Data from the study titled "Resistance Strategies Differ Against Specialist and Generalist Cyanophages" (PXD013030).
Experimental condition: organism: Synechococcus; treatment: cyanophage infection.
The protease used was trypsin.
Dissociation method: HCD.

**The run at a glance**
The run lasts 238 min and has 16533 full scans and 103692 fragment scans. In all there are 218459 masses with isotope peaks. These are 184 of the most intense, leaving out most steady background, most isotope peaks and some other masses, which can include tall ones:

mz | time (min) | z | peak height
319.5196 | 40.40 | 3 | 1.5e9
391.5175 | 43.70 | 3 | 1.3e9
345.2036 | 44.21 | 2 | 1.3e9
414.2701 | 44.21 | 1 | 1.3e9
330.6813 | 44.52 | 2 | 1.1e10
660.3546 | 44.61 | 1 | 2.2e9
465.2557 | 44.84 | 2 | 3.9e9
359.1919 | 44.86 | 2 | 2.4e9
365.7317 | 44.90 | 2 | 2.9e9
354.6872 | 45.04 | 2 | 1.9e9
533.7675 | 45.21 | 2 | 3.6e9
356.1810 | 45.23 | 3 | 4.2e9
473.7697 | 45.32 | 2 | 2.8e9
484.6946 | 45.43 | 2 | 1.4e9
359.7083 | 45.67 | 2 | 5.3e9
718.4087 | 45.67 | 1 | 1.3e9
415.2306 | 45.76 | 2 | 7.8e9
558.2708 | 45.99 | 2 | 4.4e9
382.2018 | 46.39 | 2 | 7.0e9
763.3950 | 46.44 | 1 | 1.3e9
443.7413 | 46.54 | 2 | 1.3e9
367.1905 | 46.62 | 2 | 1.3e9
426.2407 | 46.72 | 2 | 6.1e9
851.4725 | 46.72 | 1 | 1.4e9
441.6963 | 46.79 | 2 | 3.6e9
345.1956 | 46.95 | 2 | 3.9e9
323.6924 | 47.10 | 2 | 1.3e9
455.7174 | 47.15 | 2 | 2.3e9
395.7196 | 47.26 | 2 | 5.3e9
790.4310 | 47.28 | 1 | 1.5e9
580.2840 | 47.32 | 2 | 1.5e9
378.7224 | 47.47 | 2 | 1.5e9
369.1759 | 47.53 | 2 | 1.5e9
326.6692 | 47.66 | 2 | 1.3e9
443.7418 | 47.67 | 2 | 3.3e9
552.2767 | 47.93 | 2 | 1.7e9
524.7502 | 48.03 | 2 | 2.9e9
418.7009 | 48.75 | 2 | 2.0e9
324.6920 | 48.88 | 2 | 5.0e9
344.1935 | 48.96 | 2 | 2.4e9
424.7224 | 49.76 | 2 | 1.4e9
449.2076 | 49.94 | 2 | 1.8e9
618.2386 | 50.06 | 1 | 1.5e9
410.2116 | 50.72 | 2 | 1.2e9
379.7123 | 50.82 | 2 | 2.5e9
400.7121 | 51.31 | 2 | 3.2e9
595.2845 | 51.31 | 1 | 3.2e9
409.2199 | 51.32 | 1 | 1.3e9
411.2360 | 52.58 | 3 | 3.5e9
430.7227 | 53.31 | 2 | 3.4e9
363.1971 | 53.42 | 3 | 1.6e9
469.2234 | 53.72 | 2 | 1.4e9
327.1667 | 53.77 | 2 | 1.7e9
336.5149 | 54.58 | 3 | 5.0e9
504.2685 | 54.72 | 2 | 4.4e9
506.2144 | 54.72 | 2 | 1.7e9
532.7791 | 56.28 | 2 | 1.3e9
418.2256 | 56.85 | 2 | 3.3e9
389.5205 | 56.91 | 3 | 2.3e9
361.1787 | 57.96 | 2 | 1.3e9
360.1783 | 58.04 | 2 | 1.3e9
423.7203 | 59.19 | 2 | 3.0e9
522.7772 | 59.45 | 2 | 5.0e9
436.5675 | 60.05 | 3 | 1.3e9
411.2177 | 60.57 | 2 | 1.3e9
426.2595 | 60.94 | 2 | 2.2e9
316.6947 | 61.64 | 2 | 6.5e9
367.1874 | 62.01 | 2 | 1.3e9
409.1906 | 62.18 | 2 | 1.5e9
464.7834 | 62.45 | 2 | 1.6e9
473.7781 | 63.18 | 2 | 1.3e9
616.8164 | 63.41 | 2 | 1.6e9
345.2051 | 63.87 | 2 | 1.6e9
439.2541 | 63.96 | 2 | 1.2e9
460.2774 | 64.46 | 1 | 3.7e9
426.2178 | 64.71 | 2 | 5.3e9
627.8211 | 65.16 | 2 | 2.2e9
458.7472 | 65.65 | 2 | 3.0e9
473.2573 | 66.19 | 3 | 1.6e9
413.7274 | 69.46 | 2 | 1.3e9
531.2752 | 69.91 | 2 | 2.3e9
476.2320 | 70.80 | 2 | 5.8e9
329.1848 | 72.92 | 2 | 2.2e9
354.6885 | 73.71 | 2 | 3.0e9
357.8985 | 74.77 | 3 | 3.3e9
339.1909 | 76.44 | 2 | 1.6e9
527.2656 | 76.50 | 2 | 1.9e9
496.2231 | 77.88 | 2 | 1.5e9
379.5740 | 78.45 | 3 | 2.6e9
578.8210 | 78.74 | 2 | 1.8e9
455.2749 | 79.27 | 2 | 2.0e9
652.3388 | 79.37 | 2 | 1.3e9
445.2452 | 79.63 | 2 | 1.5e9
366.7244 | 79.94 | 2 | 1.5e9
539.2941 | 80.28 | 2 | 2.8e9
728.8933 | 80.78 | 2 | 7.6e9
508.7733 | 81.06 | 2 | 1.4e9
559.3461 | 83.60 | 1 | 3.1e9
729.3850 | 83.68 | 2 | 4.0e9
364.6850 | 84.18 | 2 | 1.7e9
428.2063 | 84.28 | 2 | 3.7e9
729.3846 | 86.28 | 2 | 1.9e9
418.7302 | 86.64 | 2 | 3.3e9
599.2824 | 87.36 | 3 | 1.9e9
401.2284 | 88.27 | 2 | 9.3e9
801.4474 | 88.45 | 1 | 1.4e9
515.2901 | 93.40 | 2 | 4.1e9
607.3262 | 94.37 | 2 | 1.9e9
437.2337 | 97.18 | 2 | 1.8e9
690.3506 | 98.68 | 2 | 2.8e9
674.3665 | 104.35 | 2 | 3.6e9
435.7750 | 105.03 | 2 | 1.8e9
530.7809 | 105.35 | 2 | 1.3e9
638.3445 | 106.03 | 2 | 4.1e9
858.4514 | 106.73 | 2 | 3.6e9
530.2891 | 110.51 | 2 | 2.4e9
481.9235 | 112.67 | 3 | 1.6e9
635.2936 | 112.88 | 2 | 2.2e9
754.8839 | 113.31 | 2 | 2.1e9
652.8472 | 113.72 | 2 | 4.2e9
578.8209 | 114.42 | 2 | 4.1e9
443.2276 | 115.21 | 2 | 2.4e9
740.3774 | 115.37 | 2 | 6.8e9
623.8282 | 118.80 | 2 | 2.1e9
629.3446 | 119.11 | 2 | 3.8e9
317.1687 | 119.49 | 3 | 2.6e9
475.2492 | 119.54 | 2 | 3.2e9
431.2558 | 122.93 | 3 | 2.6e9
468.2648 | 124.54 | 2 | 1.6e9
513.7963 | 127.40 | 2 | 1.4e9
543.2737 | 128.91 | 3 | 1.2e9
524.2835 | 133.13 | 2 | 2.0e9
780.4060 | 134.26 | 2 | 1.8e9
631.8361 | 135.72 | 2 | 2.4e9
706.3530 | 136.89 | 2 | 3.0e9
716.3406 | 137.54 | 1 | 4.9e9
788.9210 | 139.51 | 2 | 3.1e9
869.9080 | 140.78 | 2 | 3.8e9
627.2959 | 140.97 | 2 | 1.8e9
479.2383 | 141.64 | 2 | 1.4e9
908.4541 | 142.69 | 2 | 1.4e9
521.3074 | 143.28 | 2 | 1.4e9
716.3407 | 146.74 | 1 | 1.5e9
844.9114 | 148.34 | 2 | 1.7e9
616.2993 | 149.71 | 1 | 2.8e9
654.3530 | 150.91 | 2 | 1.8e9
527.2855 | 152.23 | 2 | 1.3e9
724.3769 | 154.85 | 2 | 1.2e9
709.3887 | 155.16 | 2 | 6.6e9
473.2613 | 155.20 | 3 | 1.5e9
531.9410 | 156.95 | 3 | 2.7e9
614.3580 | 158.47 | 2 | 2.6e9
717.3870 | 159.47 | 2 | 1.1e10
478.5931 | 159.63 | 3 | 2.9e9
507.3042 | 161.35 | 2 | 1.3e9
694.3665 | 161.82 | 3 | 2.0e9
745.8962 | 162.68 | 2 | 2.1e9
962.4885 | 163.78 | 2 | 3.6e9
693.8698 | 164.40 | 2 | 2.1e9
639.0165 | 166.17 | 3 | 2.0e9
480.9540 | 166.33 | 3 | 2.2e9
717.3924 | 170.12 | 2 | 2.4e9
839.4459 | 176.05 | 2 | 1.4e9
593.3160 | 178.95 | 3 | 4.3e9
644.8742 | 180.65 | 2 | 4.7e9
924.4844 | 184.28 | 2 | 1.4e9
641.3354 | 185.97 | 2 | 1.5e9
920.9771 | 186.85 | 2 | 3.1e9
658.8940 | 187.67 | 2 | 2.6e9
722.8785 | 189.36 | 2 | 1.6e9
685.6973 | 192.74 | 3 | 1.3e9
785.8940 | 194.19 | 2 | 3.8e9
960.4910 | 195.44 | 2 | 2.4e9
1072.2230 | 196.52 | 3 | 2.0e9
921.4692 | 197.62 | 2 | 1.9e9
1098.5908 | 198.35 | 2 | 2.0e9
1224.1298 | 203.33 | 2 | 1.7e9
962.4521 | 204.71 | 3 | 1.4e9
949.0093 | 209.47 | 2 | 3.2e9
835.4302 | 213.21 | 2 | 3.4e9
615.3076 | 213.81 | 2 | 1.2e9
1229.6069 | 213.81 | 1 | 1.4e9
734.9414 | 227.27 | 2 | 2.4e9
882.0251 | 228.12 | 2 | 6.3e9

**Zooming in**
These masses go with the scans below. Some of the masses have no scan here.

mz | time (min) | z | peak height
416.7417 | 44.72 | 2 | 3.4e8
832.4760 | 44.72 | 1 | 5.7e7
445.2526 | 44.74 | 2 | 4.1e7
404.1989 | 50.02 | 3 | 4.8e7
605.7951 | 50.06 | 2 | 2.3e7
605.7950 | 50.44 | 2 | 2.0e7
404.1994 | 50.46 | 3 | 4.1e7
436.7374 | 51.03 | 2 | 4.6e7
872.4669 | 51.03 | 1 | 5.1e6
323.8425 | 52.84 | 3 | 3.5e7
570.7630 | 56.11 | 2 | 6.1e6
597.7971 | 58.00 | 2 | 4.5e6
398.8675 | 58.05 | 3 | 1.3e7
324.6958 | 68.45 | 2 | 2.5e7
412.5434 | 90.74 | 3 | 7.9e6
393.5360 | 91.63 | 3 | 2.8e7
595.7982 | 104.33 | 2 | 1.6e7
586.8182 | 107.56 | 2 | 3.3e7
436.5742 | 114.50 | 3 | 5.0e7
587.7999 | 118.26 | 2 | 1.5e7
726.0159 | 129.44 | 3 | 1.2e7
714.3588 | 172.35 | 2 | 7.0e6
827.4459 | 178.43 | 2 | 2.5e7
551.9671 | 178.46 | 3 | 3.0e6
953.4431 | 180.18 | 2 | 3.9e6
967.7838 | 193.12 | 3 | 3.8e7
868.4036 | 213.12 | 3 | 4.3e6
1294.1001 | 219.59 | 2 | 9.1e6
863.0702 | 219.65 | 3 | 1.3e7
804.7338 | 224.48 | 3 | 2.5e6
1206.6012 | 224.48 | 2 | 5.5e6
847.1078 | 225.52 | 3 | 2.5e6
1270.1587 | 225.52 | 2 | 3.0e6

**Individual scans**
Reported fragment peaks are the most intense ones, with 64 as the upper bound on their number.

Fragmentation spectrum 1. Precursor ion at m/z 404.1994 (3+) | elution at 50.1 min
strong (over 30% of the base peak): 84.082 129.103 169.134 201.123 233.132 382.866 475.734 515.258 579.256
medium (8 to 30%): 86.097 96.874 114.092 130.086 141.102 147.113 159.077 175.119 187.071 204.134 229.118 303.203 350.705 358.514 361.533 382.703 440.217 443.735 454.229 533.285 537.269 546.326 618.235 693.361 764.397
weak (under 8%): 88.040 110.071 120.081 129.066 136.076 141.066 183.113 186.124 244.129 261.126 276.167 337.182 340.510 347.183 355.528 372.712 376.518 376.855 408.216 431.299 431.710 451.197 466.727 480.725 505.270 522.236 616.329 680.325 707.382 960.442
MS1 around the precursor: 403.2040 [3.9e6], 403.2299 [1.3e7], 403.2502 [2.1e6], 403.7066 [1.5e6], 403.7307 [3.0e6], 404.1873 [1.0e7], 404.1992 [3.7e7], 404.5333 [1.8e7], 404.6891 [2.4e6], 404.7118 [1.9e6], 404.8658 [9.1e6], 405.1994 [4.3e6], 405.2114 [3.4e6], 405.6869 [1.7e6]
Putative peptide: M[+15.9949]IADAM[+15.9949]DKVGK
Estimated probability: 0.99
Fragment ions:
  84.082 immonium K-NH3
  86.097 immonium L/I
  88.040 immonium D
  129.103 y1-H2O
  130.086 y1-NH3
  147.113 y1
  186.124 y2-H2O
  204.134 y2
  233.132 a2
  261.126 b2
  303.203 y3
  347.183 y6²⁺
  350.705 y7-CH4SO²⁺
  382.703 y7²⁺
  382.866 prec-CH4SO³⁺
  408.216 y8-CH4SO²⁺
  431.299 y4
  440.217 y8²⁺
  443.735 y9-CH4SO²⁺
  454.229 b5-CH4SO
  466.727 y9-H2O²⁺
  475.734 y9²⁺
  546.326 y5
  693.361 y6
  764.397 y7

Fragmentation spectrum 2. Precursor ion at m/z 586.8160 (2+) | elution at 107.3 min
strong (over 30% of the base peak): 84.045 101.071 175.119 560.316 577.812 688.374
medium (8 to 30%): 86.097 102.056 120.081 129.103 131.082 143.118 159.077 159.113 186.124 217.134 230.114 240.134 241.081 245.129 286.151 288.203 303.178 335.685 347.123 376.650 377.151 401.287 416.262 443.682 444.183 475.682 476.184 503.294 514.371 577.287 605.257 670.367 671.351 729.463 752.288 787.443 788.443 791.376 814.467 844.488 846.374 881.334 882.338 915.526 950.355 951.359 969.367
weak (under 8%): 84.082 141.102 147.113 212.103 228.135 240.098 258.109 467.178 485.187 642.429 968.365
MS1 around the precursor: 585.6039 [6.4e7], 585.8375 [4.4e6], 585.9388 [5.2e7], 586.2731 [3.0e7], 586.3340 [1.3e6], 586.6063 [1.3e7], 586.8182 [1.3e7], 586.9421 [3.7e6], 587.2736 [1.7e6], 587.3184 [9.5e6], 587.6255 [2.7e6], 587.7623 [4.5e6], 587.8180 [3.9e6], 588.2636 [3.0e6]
Putative peptide: QEADSQLILR
Estimated probability: 0.99
Fragment ions:
  84.045 immonium E-H2O
  86.097 immonium L/I
  101.071 a1
  102.056 immonium E
  175.119 y1
  230.114 a2
  240.098 b2-H2O
  241.081 b2-NH3
  258.109 b2
  288.203 y2
  401.287 y3
  514.371 y4
  577.812 prec-H2O²⁺
  642.429 y5
  729.463 y6
  844.488 y7
  915.526 y8
Probable second peptide in the scan: FPSASDM[+15.9949]ESVQGSIQR/3 at m/z 585.60, with b2 245.129, y2 303.178, y3 416.262, y4 503.294, y5 560.316, b6 605.257, y6 688.374, b7 752.288, y7 787.443, b8 881.334, b9 968.365

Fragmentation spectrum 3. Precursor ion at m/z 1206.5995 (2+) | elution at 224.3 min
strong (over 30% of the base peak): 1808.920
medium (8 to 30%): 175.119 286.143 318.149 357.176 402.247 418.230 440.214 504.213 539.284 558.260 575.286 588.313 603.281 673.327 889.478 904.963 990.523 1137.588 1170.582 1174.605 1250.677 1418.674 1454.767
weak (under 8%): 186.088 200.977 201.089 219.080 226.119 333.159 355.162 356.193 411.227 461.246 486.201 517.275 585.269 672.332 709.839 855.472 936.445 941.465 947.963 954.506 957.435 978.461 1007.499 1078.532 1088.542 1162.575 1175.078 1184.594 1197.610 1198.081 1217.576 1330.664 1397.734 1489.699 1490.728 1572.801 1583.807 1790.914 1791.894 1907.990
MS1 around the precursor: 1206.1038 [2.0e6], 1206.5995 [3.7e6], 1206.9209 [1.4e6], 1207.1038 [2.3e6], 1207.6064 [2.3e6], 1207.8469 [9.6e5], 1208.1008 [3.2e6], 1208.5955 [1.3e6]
Putative peptide: GEVAM[+15.9949]VPQEGFLFTSTLADNLR as its M+1 isotope
Estimated probability: 0.99
Fragment ions:
  175.119 y1
  219.080 int. AM[+15.9949]
  226.119 int. PQ
  286.143 b3
  318.149 int. VAM[+15.9949]
  355.162 int. PQE
  357.176 b4
  402.247 y3
  440.214 b5-CH4SO
  486.201 b5-H2O
  504.213 b5
  517.275 y4
  539.284 b6-CH4SO
  575.286 a6
  585.269 b6-H2O
  588.313 y5
  603.281 b6
  672.332 int. PQEGFL
  889.478 y8
  904.963 y16²⁺
  954.506 y17²⁺
  957.435 b9
  990.523 y9
  1137.588 y10
  1250.677 y11
  1397.734 y12
  1454.767 y13
  1583.807 y14
  1790.914 y16-H2O
  1791.894 y16-NH3
  1808.920 y16
  1907.990 y17

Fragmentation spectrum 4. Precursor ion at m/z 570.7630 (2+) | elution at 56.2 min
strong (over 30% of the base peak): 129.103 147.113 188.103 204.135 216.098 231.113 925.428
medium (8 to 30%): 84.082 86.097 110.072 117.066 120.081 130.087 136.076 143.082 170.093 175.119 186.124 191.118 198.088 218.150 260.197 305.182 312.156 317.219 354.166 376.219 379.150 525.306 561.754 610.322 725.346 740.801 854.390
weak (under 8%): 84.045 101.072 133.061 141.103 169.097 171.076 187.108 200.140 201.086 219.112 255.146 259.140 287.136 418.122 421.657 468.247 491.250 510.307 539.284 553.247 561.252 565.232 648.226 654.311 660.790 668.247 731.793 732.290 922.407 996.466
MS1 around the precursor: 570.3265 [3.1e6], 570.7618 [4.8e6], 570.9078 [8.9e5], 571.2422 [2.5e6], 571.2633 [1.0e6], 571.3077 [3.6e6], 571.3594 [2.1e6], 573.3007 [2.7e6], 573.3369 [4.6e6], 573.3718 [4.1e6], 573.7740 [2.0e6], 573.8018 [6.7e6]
Putative peptide: [+57.0215]-SAAEDAAYSAK
Estimated probability: 0.85
Fragment ions:
  84.045 immonium E-H2O
  84.082 immonium K-NH3
  117.066 a1
  129.103 y1-H2O
  130.087 y1-NH3
  136.076 immonium Y
  147.113 y1
  188.103 a2
  198.088 b2-H2O
  200.140 y2-H2O
  216.098 b2
  218.150 y2
  259.140 a3
  287.136 b3
  305.182 y3
  468.247 y4
  539.284 y5
  561.754 prec-H2O²⁺
  610.322 y6
  725.346 y7
  854.390 y8
  925.428 y9
  996.466 y10

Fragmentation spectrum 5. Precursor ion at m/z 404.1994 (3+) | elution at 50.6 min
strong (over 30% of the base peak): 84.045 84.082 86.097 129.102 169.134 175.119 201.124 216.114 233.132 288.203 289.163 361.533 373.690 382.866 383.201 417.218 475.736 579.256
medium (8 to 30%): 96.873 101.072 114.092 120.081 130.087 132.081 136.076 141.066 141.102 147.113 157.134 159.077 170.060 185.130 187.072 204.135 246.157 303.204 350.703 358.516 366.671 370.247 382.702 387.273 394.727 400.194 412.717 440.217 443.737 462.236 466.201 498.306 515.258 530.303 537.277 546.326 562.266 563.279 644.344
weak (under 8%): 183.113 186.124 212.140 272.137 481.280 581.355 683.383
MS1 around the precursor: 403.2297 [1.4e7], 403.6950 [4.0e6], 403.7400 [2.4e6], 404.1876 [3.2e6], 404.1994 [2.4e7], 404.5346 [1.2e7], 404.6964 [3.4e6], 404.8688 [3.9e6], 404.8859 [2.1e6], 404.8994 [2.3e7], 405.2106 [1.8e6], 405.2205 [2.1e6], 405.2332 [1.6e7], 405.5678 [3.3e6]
The same precursor as scan 1 and at about the same time. The peaks in common include that scan's y1, y2, y3, y5, y7²⁺, y8²⁺ and y9²⁺.
Putative peptide: M[+15.9949]IADAM[+15.9949]DKVGK
Estimated probability: 0.99
Fragment ions:
  84.082 immonium K-NH3
  86.097 immonium L/I
  129.102 y1-H2O
  130.087 y1-NH3
  147.113 y1
  186.124 y2-H2O
  204.135 y2
  233.132 a2
  303.204 y3
  350.703 y7-CH4SO²⁺
  382.702 y7²⁺
  382.866 prec-CH4SO³⁺
  383.201 prec-CH4SO³⁺ iso1
  440.217 y8²⁺
  443.737 y9-CH4SO²⁺
  475.736 y9²⁺
  546.326 y5
Probable second peptide in the scan: KLQQANLQNR/3 at m/z 404.90, with y1 175.119, y2 289.163, b3 370.247, y3 417.218, b4 498.306, y4 530.303, b6 683.383

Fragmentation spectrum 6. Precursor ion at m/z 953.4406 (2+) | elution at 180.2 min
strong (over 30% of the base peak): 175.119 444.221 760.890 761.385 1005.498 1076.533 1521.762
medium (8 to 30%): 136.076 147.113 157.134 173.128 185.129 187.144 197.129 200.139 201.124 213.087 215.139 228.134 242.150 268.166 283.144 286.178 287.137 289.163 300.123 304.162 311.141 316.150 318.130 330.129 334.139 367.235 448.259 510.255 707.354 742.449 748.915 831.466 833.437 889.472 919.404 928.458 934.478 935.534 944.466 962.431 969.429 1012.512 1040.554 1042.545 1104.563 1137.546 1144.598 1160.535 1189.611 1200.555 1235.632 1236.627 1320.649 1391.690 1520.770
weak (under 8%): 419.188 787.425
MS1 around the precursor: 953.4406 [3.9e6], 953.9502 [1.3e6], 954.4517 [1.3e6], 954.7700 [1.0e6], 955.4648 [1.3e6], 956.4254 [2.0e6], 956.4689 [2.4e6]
Putative peptide: YFESGSMVANLTM[+15.9949]AVNR
Estimated probability: 0.90
Fragment ions:
  136.076 immonium Y
  175.119 y1
  283.144 a2
  289.163 y2
  311.141 b2
  707.354 y6
  934.478 y8
  1235.632 y11
  1236.627 y11 iso1

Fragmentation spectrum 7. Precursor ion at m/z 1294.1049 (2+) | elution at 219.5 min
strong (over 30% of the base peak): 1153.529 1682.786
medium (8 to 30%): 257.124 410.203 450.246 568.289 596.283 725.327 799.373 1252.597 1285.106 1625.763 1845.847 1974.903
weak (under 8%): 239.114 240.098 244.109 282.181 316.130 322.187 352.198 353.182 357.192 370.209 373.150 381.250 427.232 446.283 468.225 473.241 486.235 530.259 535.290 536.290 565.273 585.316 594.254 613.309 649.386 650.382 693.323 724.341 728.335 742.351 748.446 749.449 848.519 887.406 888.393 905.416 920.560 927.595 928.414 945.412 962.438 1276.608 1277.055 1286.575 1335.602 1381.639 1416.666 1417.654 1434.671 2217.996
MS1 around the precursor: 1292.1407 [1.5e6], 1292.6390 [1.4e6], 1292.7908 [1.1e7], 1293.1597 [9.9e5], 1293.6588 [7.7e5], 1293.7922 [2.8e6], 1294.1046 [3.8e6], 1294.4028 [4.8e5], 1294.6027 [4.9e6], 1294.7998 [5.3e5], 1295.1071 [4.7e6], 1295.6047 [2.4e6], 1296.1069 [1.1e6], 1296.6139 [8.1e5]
Putative peptide: QQLGWEYGPFEVPQEAYDQFR
Estimated probability: 0.99
Fragment ions:
  239.114 b2-H2O
  240.098 b2-NH3
  244.109 int. GW
  257.124 b2
  316.130 int. WE
  322.187 y2
  352.198 b3-H2O
  353.182 b3-NH3
  357.192 int. LGW
  370.209 b3
  373.150 int. GWE
  410.203 b4-NH3
  427.232 b4
  450.246 y3
  473.241 int. PFEV
  486.235 int. LGWE
  565.273 y4
  585.316 a5
  596.283 b5-NH3
  613.309 b5
  724.341 b6-H2O
  725.327 b6-NH3
  728.335 y5
  742.351 b6
  799.373 y6
  887.406 b7-H2O
  888.393 b7-NH3
  905.416 b7
  928.414 y7
  945.412 b8-NH3
  962.438 b8
  1153.529 y9
  1252.597 y10
  1335.602 b11
  1381.639 y11
  1416.666 b12-H2O
  1417.654 b12-NH3
  1434.671 b12
  1625.763 y13
  1682.786 y14
  1845.847 y15
  1974.903 y16
  2217.996 y18

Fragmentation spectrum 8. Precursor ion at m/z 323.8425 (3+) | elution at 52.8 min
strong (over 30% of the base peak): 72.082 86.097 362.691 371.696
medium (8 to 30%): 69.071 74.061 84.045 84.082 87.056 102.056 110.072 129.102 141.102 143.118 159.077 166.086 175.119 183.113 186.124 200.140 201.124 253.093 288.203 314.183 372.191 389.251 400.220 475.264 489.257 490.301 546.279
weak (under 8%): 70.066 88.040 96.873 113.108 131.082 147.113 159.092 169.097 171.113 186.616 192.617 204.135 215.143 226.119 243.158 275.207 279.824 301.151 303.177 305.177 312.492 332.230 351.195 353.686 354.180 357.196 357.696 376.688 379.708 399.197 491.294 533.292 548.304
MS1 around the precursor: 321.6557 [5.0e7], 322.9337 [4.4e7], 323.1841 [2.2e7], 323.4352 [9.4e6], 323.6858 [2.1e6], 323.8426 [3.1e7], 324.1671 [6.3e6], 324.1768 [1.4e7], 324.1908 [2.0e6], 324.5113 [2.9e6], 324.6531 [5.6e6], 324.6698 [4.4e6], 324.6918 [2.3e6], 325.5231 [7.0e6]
Putative peptide: NIDHTTLR
Estimated probability: 0.99
Fragment ions:
  74.061 immonium T
  86.097 immonium L/I
  87.056 a1
  88.040 immonium D
  110.072 immonium H
  175.119 y1
  186.124 y3-H2O²⁺
  186.616 y3-NH3²⁺
  200.140 a2
  288.203 y2
  305.177 y5-H2O²⁺
  314.183 y5²⁺
  362.691 y6-H2O²⁺
  371.696 y6²⁺
  389.251 y3
  490.301 y4

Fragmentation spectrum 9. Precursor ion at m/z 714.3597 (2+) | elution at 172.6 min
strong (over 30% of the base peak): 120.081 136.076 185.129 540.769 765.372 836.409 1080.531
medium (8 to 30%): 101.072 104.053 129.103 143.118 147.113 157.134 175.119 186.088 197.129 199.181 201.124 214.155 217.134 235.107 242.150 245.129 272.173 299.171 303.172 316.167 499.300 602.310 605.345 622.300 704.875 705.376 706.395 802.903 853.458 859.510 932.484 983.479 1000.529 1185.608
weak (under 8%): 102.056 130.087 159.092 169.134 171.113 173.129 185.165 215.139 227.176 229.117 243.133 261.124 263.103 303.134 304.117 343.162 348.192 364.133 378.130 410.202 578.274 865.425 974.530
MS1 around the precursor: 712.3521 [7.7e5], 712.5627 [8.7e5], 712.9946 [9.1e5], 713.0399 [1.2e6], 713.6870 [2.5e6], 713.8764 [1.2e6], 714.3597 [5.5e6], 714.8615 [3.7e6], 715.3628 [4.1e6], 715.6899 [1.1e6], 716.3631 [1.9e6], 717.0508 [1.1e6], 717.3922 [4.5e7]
Putative peptide: LAYPFAYGC[+57.0215]IPR
Estimated probability: 0.99
Fragment ions:
  120.081 immonium F
  136.076 immonium Y
  157.134 a2
  175.119 y1
  185.129 b2
  217.134 int. PF-CO
  235.107 int. AY
  245.129 int. PF
  261.124 int. YP
  272.173 y2
  316.167 int. PFA
  348.192 b3
  540.769 y9²⁺
  602.310 y5
  622.300 y10²⁺
  765.372 y6
  836.409 y7
  865.425 b8-H2O
  983.479 y8
  1080.531 y9

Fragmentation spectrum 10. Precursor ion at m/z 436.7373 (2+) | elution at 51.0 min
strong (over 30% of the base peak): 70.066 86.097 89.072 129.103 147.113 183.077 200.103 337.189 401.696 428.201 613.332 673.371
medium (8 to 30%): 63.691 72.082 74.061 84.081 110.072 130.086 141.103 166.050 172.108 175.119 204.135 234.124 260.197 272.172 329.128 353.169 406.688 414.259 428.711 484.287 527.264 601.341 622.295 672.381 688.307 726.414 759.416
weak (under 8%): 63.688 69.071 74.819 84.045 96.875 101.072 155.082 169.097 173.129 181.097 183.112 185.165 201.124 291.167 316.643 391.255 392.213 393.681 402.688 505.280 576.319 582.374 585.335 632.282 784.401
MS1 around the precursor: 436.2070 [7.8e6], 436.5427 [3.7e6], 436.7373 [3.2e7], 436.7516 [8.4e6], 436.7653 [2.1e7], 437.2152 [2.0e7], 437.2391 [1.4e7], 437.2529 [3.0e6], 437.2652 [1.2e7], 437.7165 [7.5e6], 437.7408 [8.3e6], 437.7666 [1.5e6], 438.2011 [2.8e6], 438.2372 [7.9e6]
Putative peptide: AQPAC[+57.0215]VVK
Estimated probability: 0.98
Fragment ions:
  70.066 immonium P
  72.082 immonium V
  84.045 immonium Q-NH3
  84.081 immonium K-NH3
  101.072 immonium Q
  129.103 y1-H2O
  130.086 y1-NH3
  147.113 y1
  172.108 a2
  183.077 b2-NH3
  200.103 b2
  329.128 int. PAC[+57.0215]
  337.189 y6²⁺
  505.280 y4
  527.264 int. PAC[+57.0215]VV
  576.319 y5
  673.371 y6
  784.401 y7-NH3

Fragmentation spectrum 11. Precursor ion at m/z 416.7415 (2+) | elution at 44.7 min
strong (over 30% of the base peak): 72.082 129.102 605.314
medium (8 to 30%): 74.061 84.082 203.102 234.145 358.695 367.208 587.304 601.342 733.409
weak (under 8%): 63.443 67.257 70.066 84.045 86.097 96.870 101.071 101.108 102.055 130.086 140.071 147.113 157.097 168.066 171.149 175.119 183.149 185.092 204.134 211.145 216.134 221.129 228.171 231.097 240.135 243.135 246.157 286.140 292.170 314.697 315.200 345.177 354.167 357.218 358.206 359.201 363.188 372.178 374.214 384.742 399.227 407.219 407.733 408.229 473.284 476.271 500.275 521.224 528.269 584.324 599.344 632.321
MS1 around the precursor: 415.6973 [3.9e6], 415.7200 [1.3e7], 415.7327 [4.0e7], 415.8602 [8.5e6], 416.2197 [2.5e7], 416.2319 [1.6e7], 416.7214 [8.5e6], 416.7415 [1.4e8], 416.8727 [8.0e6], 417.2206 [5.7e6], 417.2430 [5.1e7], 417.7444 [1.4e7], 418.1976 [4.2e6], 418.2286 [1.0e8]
Putative peptide: VKELESK
Estimated probability: 0.99
Fragment ions:
  72.082 immonium V
  84.045 immonium E-H2O
  84.082 immonium K-NH3
  86.097 immonium L/I
  101.108 immonium K
  102.055 immonium E
  129.102 y1-H2O
  130.086 y1-NH3
  147.113 y1
  211.145 b2-NH3
  216.134 y2-H2O
  228.171 b2
  234.145 y2
  243.135 int. EL
  345.177 y3-H2O
  354.167 int. ELE-H2O
  358.206 y6-H2O²⁺
  358.695 y6-NH3²⁺
  363.188 y3
  367.208 y6²⁺
  372.178 int. ELE
  407.733 prec-H2O²⁺
  408.229 prec-NH3²⁺
  476.271 y4
  500.275 int. KELE
  587.304 y5-H2O
  599.344 b5
  605.314 y5
  733.409 y6

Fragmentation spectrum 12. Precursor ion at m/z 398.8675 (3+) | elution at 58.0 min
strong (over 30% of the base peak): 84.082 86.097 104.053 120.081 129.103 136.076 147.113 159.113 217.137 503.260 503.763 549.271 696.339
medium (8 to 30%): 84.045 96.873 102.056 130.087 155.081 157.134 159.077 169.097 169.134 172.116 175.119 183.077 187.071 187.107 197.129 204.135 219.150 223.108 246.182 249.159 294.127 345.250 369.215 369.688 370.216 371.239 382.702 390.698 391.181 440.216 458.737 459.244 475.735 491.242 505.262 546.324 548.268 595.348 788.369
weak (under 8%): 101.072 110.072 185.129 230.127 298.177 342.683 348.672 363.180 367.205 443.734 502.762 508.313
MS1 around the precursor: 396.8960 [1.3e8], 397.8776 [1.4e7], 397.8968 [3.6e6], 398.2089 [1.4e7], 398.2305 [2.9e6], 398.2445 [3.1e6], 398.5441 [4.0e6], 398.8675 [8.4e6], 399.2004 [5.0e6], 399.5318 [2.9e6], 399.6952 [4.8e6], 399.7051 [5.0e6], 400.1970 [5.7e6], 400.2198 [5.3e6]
Compared with scan 1, the neutral mass is about 16.00 Da lighter. Shared peaks include that scan's y1, y2, y5, y7²⁺, y8²⁺ and y9²⁺.
Putative peptide: MIADAM[+15.9949]DKVGK
Estimated probability: 0.99
Fragment ions:
  84.082 immonium K-NH3
  86.097 immonium L/I
  104.053 immonium M
  129.103 y1-H2O
  130.087 y1-NH3
  147.113 y1
  187.107 y2-NH3
  204.135 y2
  217.137 a2
  382.702 y7²⁺
  440.216 y8²⁺
  443.734 y9-CH4SO²⁺
  475.735 y9²⁺
  546.324 y5

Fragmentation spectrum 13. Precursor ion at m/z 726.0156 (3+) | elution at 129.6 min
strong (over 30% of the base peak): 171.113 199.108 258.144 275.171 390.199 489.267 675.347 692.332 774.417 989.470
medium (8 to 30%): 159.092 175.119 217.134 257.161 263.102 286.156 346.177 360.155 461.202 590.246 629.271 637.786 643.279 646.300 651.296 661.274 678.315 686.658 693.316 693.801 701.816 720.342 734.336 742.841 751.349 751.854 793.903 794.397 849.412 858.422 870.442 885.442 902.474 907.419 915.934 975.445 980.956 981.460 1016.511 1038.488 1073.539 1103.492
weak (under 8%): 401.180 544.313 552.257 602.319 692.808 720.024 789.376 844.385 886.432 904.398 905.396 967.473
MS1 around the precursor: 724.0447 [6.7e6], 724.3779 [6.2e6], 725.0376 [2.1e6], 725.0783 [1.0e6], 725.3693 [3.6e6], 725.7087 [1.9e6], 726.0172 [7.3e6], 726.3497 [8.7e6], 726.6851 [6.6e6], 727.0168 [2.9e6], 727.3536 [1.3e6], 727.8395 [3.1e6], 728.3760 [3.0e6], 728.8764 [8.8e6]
Putative peptide: TPFDEAKDAQGNQVWVDQK
Estimated probability: 0.99
Fragment ions:
  159.092 immonium W
  171.113 a2
  199.108 b2
  257.161 y2-H2O
  258.144 y2-NH3
  263.102 int. FD
  275.171 y2
  286.156 int. VW
  346.177 b3
  360.155 int. PFD
  390.199 y3
  401.180 int. WVD
  461.202 b4
  489.267 y4
  552.257 b10²⁺
  590.246 b5
  629.271 b12-NH3²⁺
  637.786 b12²⁺
  643.279 b6-H2O
  675.347 y5
  692.332 y18³⁺
  692.808 b13-H2O²⁺
  701.816 b13²⁺
  720.342 prec-NH3³⁺
  742.841 b14-NH3²⁺
  751.349 b14²⁺
  751.854 b14²⁺ iso1
  774.417 y6
  789.376 b7
  793.903 y14²⁺
  844.385 b15²⁺
  849.412 y15-H2O²⁺
  858.422 y15²⁺
  885.442 y7-NH3
  902.474 y7
  904.398 b8
  905.396 b8 iso1
  907.419 y16-NH3²⁺
  915.934 y16²⁺
  975.445 b9
  980.956 y17-NH3²⁺
  981.460 y17-NH3²⁺ iso1
  989.470 y17²⁺
  1016.511 y8
  1073.539 y9
  1103.492 b10

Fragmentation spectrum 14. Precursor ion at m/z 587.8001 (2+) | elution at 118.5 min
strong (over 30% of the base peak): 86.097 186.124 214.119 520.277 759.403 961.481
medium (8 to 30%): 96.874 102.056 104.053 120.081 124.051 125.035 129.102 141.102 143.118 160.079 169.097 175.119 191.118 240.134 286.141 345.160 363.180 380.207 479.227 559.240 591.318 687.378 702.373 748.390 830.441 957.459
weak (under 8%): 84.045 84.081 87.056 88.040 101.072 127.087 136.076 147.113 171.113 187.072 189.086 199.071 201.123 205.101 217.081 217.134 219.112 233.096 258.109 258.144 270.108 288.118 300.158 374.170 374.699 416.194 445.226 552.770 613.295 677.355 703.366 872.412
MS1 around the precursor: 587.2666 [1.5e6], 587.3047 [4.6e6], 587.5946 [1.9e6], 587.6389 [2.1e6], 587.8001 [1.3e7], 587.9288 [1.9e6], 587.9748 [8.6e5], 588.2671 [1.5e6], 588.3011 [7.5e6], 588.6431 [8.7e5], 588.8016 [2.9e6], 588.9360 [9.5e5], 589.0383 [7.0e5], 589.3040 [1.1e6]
Putative peptide: NVMAPAAPFEK
Estimated probability: 0.99
Fragment ions:
  84.045 immonium E-H2O
  84.081 immonium K-NH3
  87.056 a1
  102.056 immonium E
  104.053 immonium M
  120.081 immonium F
  129.102 y1-H2O
  141.102 int. AP-CO
  147.113 y1
  169.097 int. AP
  186.124 a2
  214.119 b2
  240.134 int. APA
  258.144 y2-H2O
  345.160 b3
  374.170 int. PFE
  380.207 y7²⁺
  416.194 b4
  520.277 y4
  591.318 y5
  613.295 int. PAAPFE
  759.403 y7
  830.441 y8
  961.481 y9

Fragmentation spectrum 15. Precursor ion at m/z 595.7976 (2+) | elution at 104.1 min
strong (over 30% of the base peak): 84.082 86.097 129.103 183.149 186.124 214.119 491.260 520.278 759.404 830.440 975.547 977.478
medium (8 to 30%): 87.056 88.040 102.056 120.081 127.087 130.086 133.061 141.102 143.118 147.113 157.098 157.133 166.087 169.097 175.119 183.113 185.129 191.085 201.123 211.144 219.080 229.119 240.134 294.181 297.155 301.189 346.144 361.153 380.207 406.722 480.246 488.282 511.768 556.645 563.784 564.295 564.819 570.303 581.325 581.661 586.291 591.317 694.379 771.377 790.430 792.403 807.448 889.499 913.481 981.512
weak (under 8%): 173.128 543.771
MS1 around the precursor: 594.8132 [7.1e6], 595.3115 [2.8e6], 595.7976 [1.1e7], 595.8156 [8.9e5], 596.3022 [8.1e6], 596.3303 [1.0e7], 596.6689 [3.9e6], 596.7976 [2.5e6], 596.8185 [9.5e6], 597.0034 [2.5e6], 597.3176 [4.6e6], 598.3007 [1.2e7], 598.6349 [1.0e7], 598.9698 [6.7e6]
Against scan 14, the neutral mass is about 15.99 Da heavier. Shared peaks include scan 14's b2, y1, y4, y5, y7, y7²⁺ and y8. Shifted by that mass: that scan's b3 to 361.153, y9 to 977.478.
Putative peptide: NVM[+15.9949]APAAPFEK
Estimated probability: 0.98
Fragment ions:
  84.082 immonium K-NH3
  87.056 a1
  102.056 immonium E
  120.081 immonium F
  129.103 y1-H2O
  130.086 y1-NH3
  147.113 y1
  186.124 a2
  214.119 b2
  240.134 int. APA
  297.155 b3-CH4SO
  361.153 b3
  380.207 y7²⁺
  406.722 y8-H2O²⁺
  520.278 y4
  591.317 y5
  759.404 y7
  830.440 y8
  913.481 y9-CH4SO
  977.478 y9

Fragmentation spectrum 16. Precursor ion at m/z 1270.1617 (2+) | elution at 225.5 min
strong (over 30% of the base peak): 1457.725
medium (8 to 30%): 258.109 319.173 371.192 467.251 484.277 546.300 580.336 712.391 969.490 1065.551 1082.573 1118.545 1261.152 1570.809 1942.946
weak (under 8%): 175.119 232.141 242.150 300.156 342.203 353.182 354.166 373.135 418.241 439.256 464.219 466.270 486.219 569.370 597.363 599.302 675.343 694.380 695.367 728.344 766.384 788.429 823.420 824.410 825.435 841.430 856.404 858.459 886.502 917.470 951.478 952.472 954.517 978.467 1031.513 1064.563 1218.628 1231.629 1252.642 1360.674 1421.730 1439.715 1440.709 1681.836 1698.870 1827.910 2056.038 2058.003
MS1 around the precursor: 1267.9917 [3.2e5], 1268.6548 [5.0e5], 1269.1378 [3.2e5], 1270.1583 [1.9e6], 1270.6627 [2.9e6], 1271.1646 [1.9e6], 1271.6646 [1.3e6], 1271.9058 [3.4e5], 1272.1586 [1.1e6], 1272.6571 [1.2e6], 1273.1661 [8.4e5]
Putative peptide: QELLLDEQLPELSNELEQVSGR
Estimated probability: 0.90
Fragment ions:
  175.119 y1
  232.141 y2
  242.150 int. QL
  258.109 b2
  319.173 y3
  342.203 int. LLD
  353.182 b3-H2O
  354.166 b3-NH3
  371.192 b3
  373.135 int. DEQ
  418.241 y4
  466.270 b4-H2O
  467.251 b4-NH3
  484.277 b4
  486.219 int. LDEQ
  546.300 y5
  569.370 a5
  580.336 b5-NH3
  597.363 b5
  675.343 y6
  694.380 b6-H2O
  695.367 b6-NH3
  712.391 b6
  788.429 y7
  823.420 b7-H2O
  824.410 b7-NH3
  841.430 b7
  917.470 y8
  951.478 b8-H2O
  952.472 b8-NH3
  969.490 b8
  1031.513 y9
  1064.563 b9-H2O
  1065.551 b9-NH3
  1082.573 b9
  1118.545 y10
  1231.629 y11
  1261.152 prec-H2O²⁺
  1360.674 y12
  1439.715 y13-H2O
  1440.709 y13-NH3
  1457.725 y13
  1570.809 y14
  1681.836 y15-NH3
  1698.870 y15
  1827.910 y16
  1942.946 y17
  2056.038 y18

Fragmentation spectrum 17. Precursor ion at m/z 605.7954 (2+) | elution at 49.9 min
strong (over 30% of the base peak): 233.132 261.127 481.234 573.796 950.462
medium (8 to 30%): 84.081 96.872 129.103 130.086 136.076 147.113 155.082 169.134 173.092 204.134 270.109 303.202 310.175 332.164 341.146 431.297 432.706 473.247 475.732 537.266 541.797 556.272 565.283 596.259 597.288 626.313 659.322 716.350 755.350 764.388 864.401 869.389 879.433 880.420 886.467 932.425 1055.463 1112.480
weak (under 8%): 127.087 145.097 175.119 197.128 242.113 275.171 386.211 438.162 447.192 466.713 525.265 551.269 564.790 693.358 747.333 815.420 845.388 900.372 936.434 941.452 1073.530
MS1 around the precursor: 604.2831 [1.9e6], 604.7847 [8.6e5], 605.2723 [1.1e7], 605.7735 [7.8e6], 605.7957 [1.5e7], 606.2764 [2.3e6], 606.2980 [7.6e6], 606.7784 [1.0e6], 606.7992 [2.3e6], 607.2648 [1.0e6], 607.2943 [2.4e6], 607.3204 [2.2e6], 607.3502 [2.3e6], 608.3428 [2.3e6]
The same neutral mass as scan 1, in a different charge state and at about the same time. The peaks in common include that scan's b2, y1, y2, y3, y4, y6, y7 and y9²⁺.
Putative peptide: M[+15.9949]IADAM[+15.9949]DKVGK
Estimated probability: 0.99
Fragment ions:
  84.081 immonium K-NH3
  129.103 y1-H2O
  130.086 y1-NH3
  147.113 y1
  197.128 b2-CH4SO
  204.134 y2
  233.132 a2
  261.127 b2
  303.202 y3
  332.164 b3
  431.297 y4
  447.192 b4
  475.732 y9²⁺
  573.796 prec-CH4SO²⁺
  597.288 prec-NH3²⁺
  693.358 y6
  764.388 y7
  815.420 y8-CH4SO
  879.433 y8
  886.467 y9-CH4SO
  950.462 y9

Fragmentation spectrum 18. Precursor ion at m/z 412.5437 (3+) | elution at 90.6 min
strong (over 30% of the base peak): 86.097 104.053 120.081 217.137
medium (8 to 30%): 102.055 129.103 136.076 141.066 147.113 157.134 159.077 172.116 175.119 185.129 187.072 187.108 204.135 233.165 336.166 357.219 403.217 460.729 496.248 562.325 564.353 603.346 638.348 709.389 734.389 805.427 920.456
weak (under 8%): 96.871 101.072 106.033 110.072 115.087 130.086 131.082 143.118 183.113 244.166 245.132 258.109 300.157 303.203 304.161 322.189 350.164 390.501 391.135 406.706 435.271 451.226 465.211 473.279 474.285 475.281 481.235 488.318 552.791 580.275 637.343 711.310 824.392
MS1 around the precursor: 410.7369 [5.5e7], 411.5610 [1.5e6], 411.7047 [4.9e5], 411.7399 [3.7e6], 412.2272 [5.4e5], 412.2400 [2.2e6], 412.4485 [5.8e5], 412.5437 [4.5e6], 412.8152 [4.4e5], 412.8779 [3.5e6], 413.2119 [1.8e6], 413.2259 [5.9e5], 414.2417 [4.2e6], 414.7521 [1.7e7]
Relative to scan 1, this peptide measures about 25.03 Da heavier. Recurring here: that scan's y1, y2 and y3.
Putative peptide: MIADAMDK[+57.0215]VGK
Estimated probability: 0.90
Fragment ions:
  86.097 immonium L/I
  104.053 immonium M
  129.103 y1-H2O
  130.086 y1-NH3
  147.113 y1
  157.134 int. IA-CO
  159.077 int. AD-CO
  185.129 int. IA
  187.072 int. AD
  187.108 y2-NH3
  204.135 y2
  217.137 a2
  245.132 b2
  258.109 int. ADA
  300.157 int. IAD
  303.203 y3
  403.217 y7²⁺
  460.729 y8²⁺
  488.318 y4
  496.248 y9²⁺
  552.791 y10²⁺
  603.346 y5
  734.389 y6
  805.427 y7
  920.456 y8

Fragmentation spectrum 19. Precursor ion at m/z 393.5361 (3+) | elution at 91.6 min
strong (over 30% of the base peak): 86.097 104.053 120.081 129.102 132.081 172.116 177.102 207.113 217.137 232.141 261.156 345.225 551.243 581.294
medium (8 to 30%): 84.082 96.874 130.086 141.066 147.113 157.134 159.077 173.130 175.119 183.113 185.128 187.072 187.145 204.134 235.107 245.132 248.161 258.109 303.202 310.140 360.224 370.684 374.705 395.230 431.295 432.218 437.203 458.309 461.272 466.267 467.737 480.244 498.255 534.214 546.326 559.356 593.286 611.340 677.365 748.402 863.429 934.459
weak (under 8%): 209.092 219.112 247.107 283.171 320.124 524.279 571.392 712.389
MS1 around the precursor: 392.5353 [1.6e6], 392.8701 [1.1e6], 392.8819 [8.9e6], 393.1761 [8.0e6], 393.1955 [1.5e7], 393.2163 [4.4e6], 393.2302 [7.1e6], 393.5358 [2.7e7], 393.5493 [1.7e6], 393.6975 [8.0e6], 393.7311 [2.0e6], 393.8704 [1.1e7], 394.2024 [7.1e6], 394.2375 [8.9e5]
Against scan 18, the neutral mass is about 57.02 Da lighter. Recurring here: that scan's b2, y1, y2 and y3. Moved by the same mass, divided by the ion's charge: that scan's y4 to 431.295, y5 to 546.326, y6 to 677.365, y7 to 748.402, y7²⁺ to 374.705.
Putative peptide: MIADAMDKVGK
Estimated probability: 0.99
Fragment ions:
  84.082 immonium K-NH3
  86.097 immonium L/I
  104.053 immonium M
  129.102 y1-H2O
  130.086 y1-NH3
  147.113 y1
  204.134 y2
  217.137 a2
  245.132 b2
  258.109 int. ADA
  303.202 y3
  374.705 y7²⁺
  431.295 y4
  432.218 y8²⁺
  467.737 y9²⁺
  524.279 y10²⁺
  546.326 y5
  677.365 y6
  748.402 y7
  863.429 y8
  934.459 y9

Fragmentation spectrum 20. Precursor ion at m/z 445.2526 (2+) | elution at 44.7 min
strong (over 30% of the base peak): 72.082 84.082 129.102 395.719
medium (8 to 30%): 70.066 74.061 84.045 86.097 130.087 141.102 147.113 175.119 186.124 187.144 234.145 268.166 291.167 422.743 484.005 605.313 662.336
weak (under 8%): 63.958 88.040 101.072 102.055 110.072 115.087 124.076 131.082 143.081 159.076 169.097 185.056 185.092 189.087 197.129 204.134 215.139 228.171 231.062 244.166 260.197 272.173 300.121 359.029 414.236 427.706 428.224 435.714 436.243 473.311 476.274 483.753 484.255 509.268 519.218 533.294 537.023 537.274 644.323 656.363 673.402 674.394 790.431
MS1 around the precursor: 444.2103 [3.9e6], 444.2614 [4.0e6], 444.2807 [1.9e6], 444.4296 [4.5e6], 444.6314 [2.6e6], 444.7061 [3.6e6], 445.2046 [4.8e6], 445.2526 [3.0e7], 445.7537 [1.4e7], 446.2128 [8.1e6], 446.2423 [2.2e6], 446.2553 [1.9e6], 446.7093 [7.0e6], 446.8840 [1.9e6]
Against scan 11, this peptide measures about 57.02 Da heavier. The peaks in common include scan 11's b2, y1, y2 and y4. Shifted by that mass, divided by the ion's charge: that scan's b5 to 656.363, y5 to 662.336, y6 to 790.431, y6²⁺ to 395.719.
Putative peptide: VKE[+57.0215]LESK
Estimated probability: 0.60
Other possibilities: VKELE[+57.0215]SK, 0.05; VK[+57.0215]ELESK, 0.05
Positional isomers that this scan does not fully resolve.
Fragment ions (top candidate):
  72.082 immonium V
  84.045 immonium E-H2O
  84.082 immonium K-NH3
  86.097 immonium L/I
  102.055 immonium E
  129.102 y1-H2O
  130.087 y1-NH3
  147.113 y1
  228.171 b2
  234.145 y2
  395.719 y6²⁺
  414.236 b3
  476.274 y4
  644.323 y5-H2O
  656.363 b5
  662.336 y5
  790.431 y6

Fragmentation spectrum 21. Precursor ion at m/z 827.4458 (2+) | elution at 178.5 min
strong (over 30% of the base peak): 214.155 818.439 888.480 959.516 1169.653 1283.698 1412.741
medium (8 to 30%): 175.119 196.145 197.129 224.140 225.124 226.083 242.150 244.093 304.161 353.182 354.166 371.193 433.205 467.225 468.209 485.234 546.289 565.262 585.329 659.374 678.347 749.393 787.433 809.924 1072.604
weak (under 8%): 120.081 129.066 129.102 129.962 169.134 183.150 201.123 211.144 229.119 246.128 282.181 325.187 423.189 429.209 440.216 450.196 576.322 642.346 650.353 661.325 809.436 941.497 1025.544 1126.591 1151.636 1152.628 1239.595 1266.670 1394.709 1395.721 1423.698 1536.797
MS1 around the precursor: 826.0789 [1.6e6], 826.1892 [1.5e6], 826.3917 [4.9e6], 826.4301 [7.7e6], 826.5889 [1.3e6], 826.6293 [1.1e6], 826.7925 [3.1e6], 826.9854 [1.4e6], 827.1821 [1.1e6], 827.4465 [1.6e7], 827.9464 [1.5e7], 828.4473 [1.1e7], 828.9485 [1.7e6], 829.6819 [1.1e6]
Putative peptide: QLENPLATQLLEER
Estimated probability: 0.99
Fragment ions:
  175.119 y1
  183.150 int. PL-CO
  211.144 int. PL
  214.155 a2
  224.140 b2-H2O
  225.124 b2-NH3
  226.083 int. EN-H2O
  242.150 b2
  244.093 int. EN
  282.181 int. PLA
  304.161 y2
  325.187 int. NPL
  353.182 b3-H2O
  354.166 b3-NH3
  371.193 b3
  433.205 y3
  467.225 b4-H2O
  468.209 b4-NH3
  485.234 b4
  546.289 y4
  565.262 b5-NH3
  576.322 y10-H2O²⁺
  585.329 y10²⁺
  642.346 y11²⁺
  659.374 y5
  678.347 b6-NH3
  787.433 y6
  818.439 prec-H2O²⁺
  888.480 y7
  941.497 y8-H2O
  959.516 y8
  1072.604 y9
  1151.636 y10-H2O
  1152.628 y10-NH3
  1169.653 y10
  1266.670 y11-NH3
  1283.698 y11
  1395.721 y12-NH3
  1412.741 y12

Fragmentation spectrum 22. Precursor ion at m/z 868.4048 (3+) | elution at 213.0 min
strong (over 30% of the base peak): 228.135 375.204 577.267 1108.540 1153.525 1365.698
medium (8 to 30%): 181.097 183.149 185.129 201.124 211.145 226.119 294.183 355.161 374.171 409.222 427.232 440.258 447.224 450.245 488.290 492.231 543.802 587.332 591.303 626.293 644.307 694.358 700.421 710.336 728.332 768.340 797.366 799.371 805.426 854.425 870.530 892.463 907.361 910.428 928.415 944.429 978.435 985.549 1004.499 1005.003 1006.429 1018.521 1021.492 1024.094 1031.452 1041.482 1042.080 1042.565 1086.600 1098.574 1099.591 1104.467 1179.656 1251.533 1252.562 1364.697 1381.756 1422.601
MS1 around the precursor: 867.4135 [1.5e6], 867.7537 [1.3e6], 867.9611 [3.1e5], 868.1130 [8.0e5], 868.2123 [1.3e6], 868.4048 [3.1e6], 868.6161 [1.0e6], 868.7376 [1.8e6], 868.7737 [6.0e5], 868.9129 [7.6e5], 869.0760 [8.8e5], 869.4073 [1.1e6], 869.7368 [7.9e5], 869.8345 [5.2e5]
Putative peptide: QQLGW[+15.9949]EYGPFEVPQEAYDQFR
Estimated probability: 0.35
Fragment ions:
  355.161 int. PQE
  374.171 int. PFE
  409.222 b4-H2O
  427.232 b4
  450.245 y3
  577.267 y9²⁺
  728.332 y5
  799.371 y6
  928.415 y7
  978.435 b8
  1153.525 y9

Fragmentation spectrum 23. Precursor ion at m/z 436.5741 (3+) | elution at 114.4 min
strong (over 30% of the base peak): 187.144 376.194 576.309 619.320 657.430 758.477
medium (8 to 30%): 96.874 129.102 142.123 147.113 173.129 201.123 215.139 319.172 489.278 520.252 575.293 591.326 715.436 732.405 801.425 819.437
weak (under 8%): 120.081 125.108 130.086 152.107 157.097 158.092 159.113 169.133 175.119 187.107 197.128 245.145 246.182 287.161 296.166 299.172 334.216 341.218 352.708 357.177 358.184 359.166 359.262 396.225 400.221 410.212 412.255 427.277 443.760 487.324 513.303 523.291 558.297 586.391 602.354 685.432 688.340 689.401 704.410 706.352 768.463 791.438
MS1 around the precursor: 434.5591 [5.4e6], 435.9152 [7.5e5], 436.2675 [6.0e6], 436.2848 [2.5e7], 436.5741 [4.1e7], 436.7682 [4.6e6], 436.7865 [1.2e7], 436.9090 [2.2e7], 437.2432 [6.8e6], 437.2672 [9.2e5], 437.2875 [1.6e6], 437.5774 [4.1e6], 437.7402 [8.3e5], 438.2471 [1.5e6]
Putative peptide: FRDTVLSLGGSR
Estimated probability: 0.99
Fragment ions:
  120.081 immonium F
  158.092 y1-NH3
  173.129 int. TV-CO
  175.119 y1
  201.123 int. TV
  245.145 y5²⁺
  319.172 y3
  358.184 y4-H2O
  359.166 y4-NH3
  376.194 y4
  489.278 y5
  520.252 b4
  558.297 y6-H2O
  576.309 y6
  591.326 a5
  619.320 b5
  689.401 y7
  704.410 a6
  732.405 b6
  791.438 a7
  801.425 b7-H2O
  819.437 b7

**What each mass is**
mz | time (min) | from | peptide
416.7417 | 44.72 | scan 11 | VKELESK
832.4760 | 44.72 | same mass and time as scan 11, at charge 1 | VKELESK
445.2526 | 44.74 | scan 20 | VKE[+57.0215]LESK (uncertain)
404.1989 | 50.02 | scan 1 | M[+15.9949]IADAM[+15.9949]DKVGK
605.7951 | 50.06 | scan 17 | M[+15.9949]IADAM[+15.9949]DKVGK
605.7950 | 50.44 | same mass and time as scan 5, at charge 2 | M[+15.9949]IADAM[+15.9949]DKVGK
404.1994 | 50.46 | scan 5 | M[+15.9949]IADAM[+15.9949]DKVGK
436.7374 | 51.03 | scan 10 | AQPAC[+57.0215]VVK
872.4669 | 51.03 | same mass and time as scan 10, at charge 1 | AQPAC[+57.0215]VVK
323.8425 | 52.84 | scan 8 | NIDHTTLR
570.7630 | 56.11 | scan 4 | [+57.0215]-SAAEDAAYSAK
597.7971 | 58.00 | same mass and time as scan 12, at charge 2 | MIADAM[+15.9949]DKVGK
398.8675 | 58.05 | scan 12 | MIADAM[+15.9949]DKVGK
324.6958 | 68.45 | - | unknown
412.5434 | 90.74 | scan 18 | MIADAMDK[+57.0215]VGK
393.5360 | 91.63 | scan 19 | MIADAMDKVGK
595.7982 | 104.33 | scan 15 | NVM[+15.9949]APAAPFEK
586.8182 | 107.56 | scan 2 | QEADSQLILR
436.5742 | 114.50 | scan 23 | FRDTVLSLGGSR
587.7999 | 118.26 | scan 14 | NVMAPAAPFEK
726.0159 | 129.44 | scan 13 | TPFDEAKDAQGNQVWVDQK
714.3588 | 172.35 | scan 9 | LAYPFAYGC[+57.0215]IPR
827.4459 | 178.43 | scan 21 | QLENPLATQLLEER
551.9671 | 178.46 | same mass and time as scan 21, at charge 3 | QLENPLATQLLEER
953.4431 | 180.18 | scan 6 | YFESGSMVANLTM[+15.9949]AVNR
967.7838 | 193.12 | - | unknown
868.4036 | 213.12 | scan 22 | QQLGW[+15.9949]EYGPFEVPQEAYDQFR (only a guess)
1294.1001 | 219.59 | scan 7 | QQLGWEYGPFEVPQEAYDQFR
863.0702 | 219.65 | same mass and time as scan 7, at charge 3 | QQLGWEYGPFEVPQEAYDQFR
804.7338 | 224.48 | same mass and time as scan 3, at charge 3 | GEVAM[+15.9949]VPQEGFLFTSTLADNLR as its M+1 isotope
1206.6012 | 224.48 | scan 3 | GEVAM[+15.9949]VPQEGFLFTSTLADNLR as its M+1 isotope
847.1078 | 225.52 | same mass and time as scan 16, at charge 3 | QELLLDEQLPELSNELEQVSGR
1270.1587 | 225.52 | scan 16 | QELLLDEQLPELSNELEQVSGR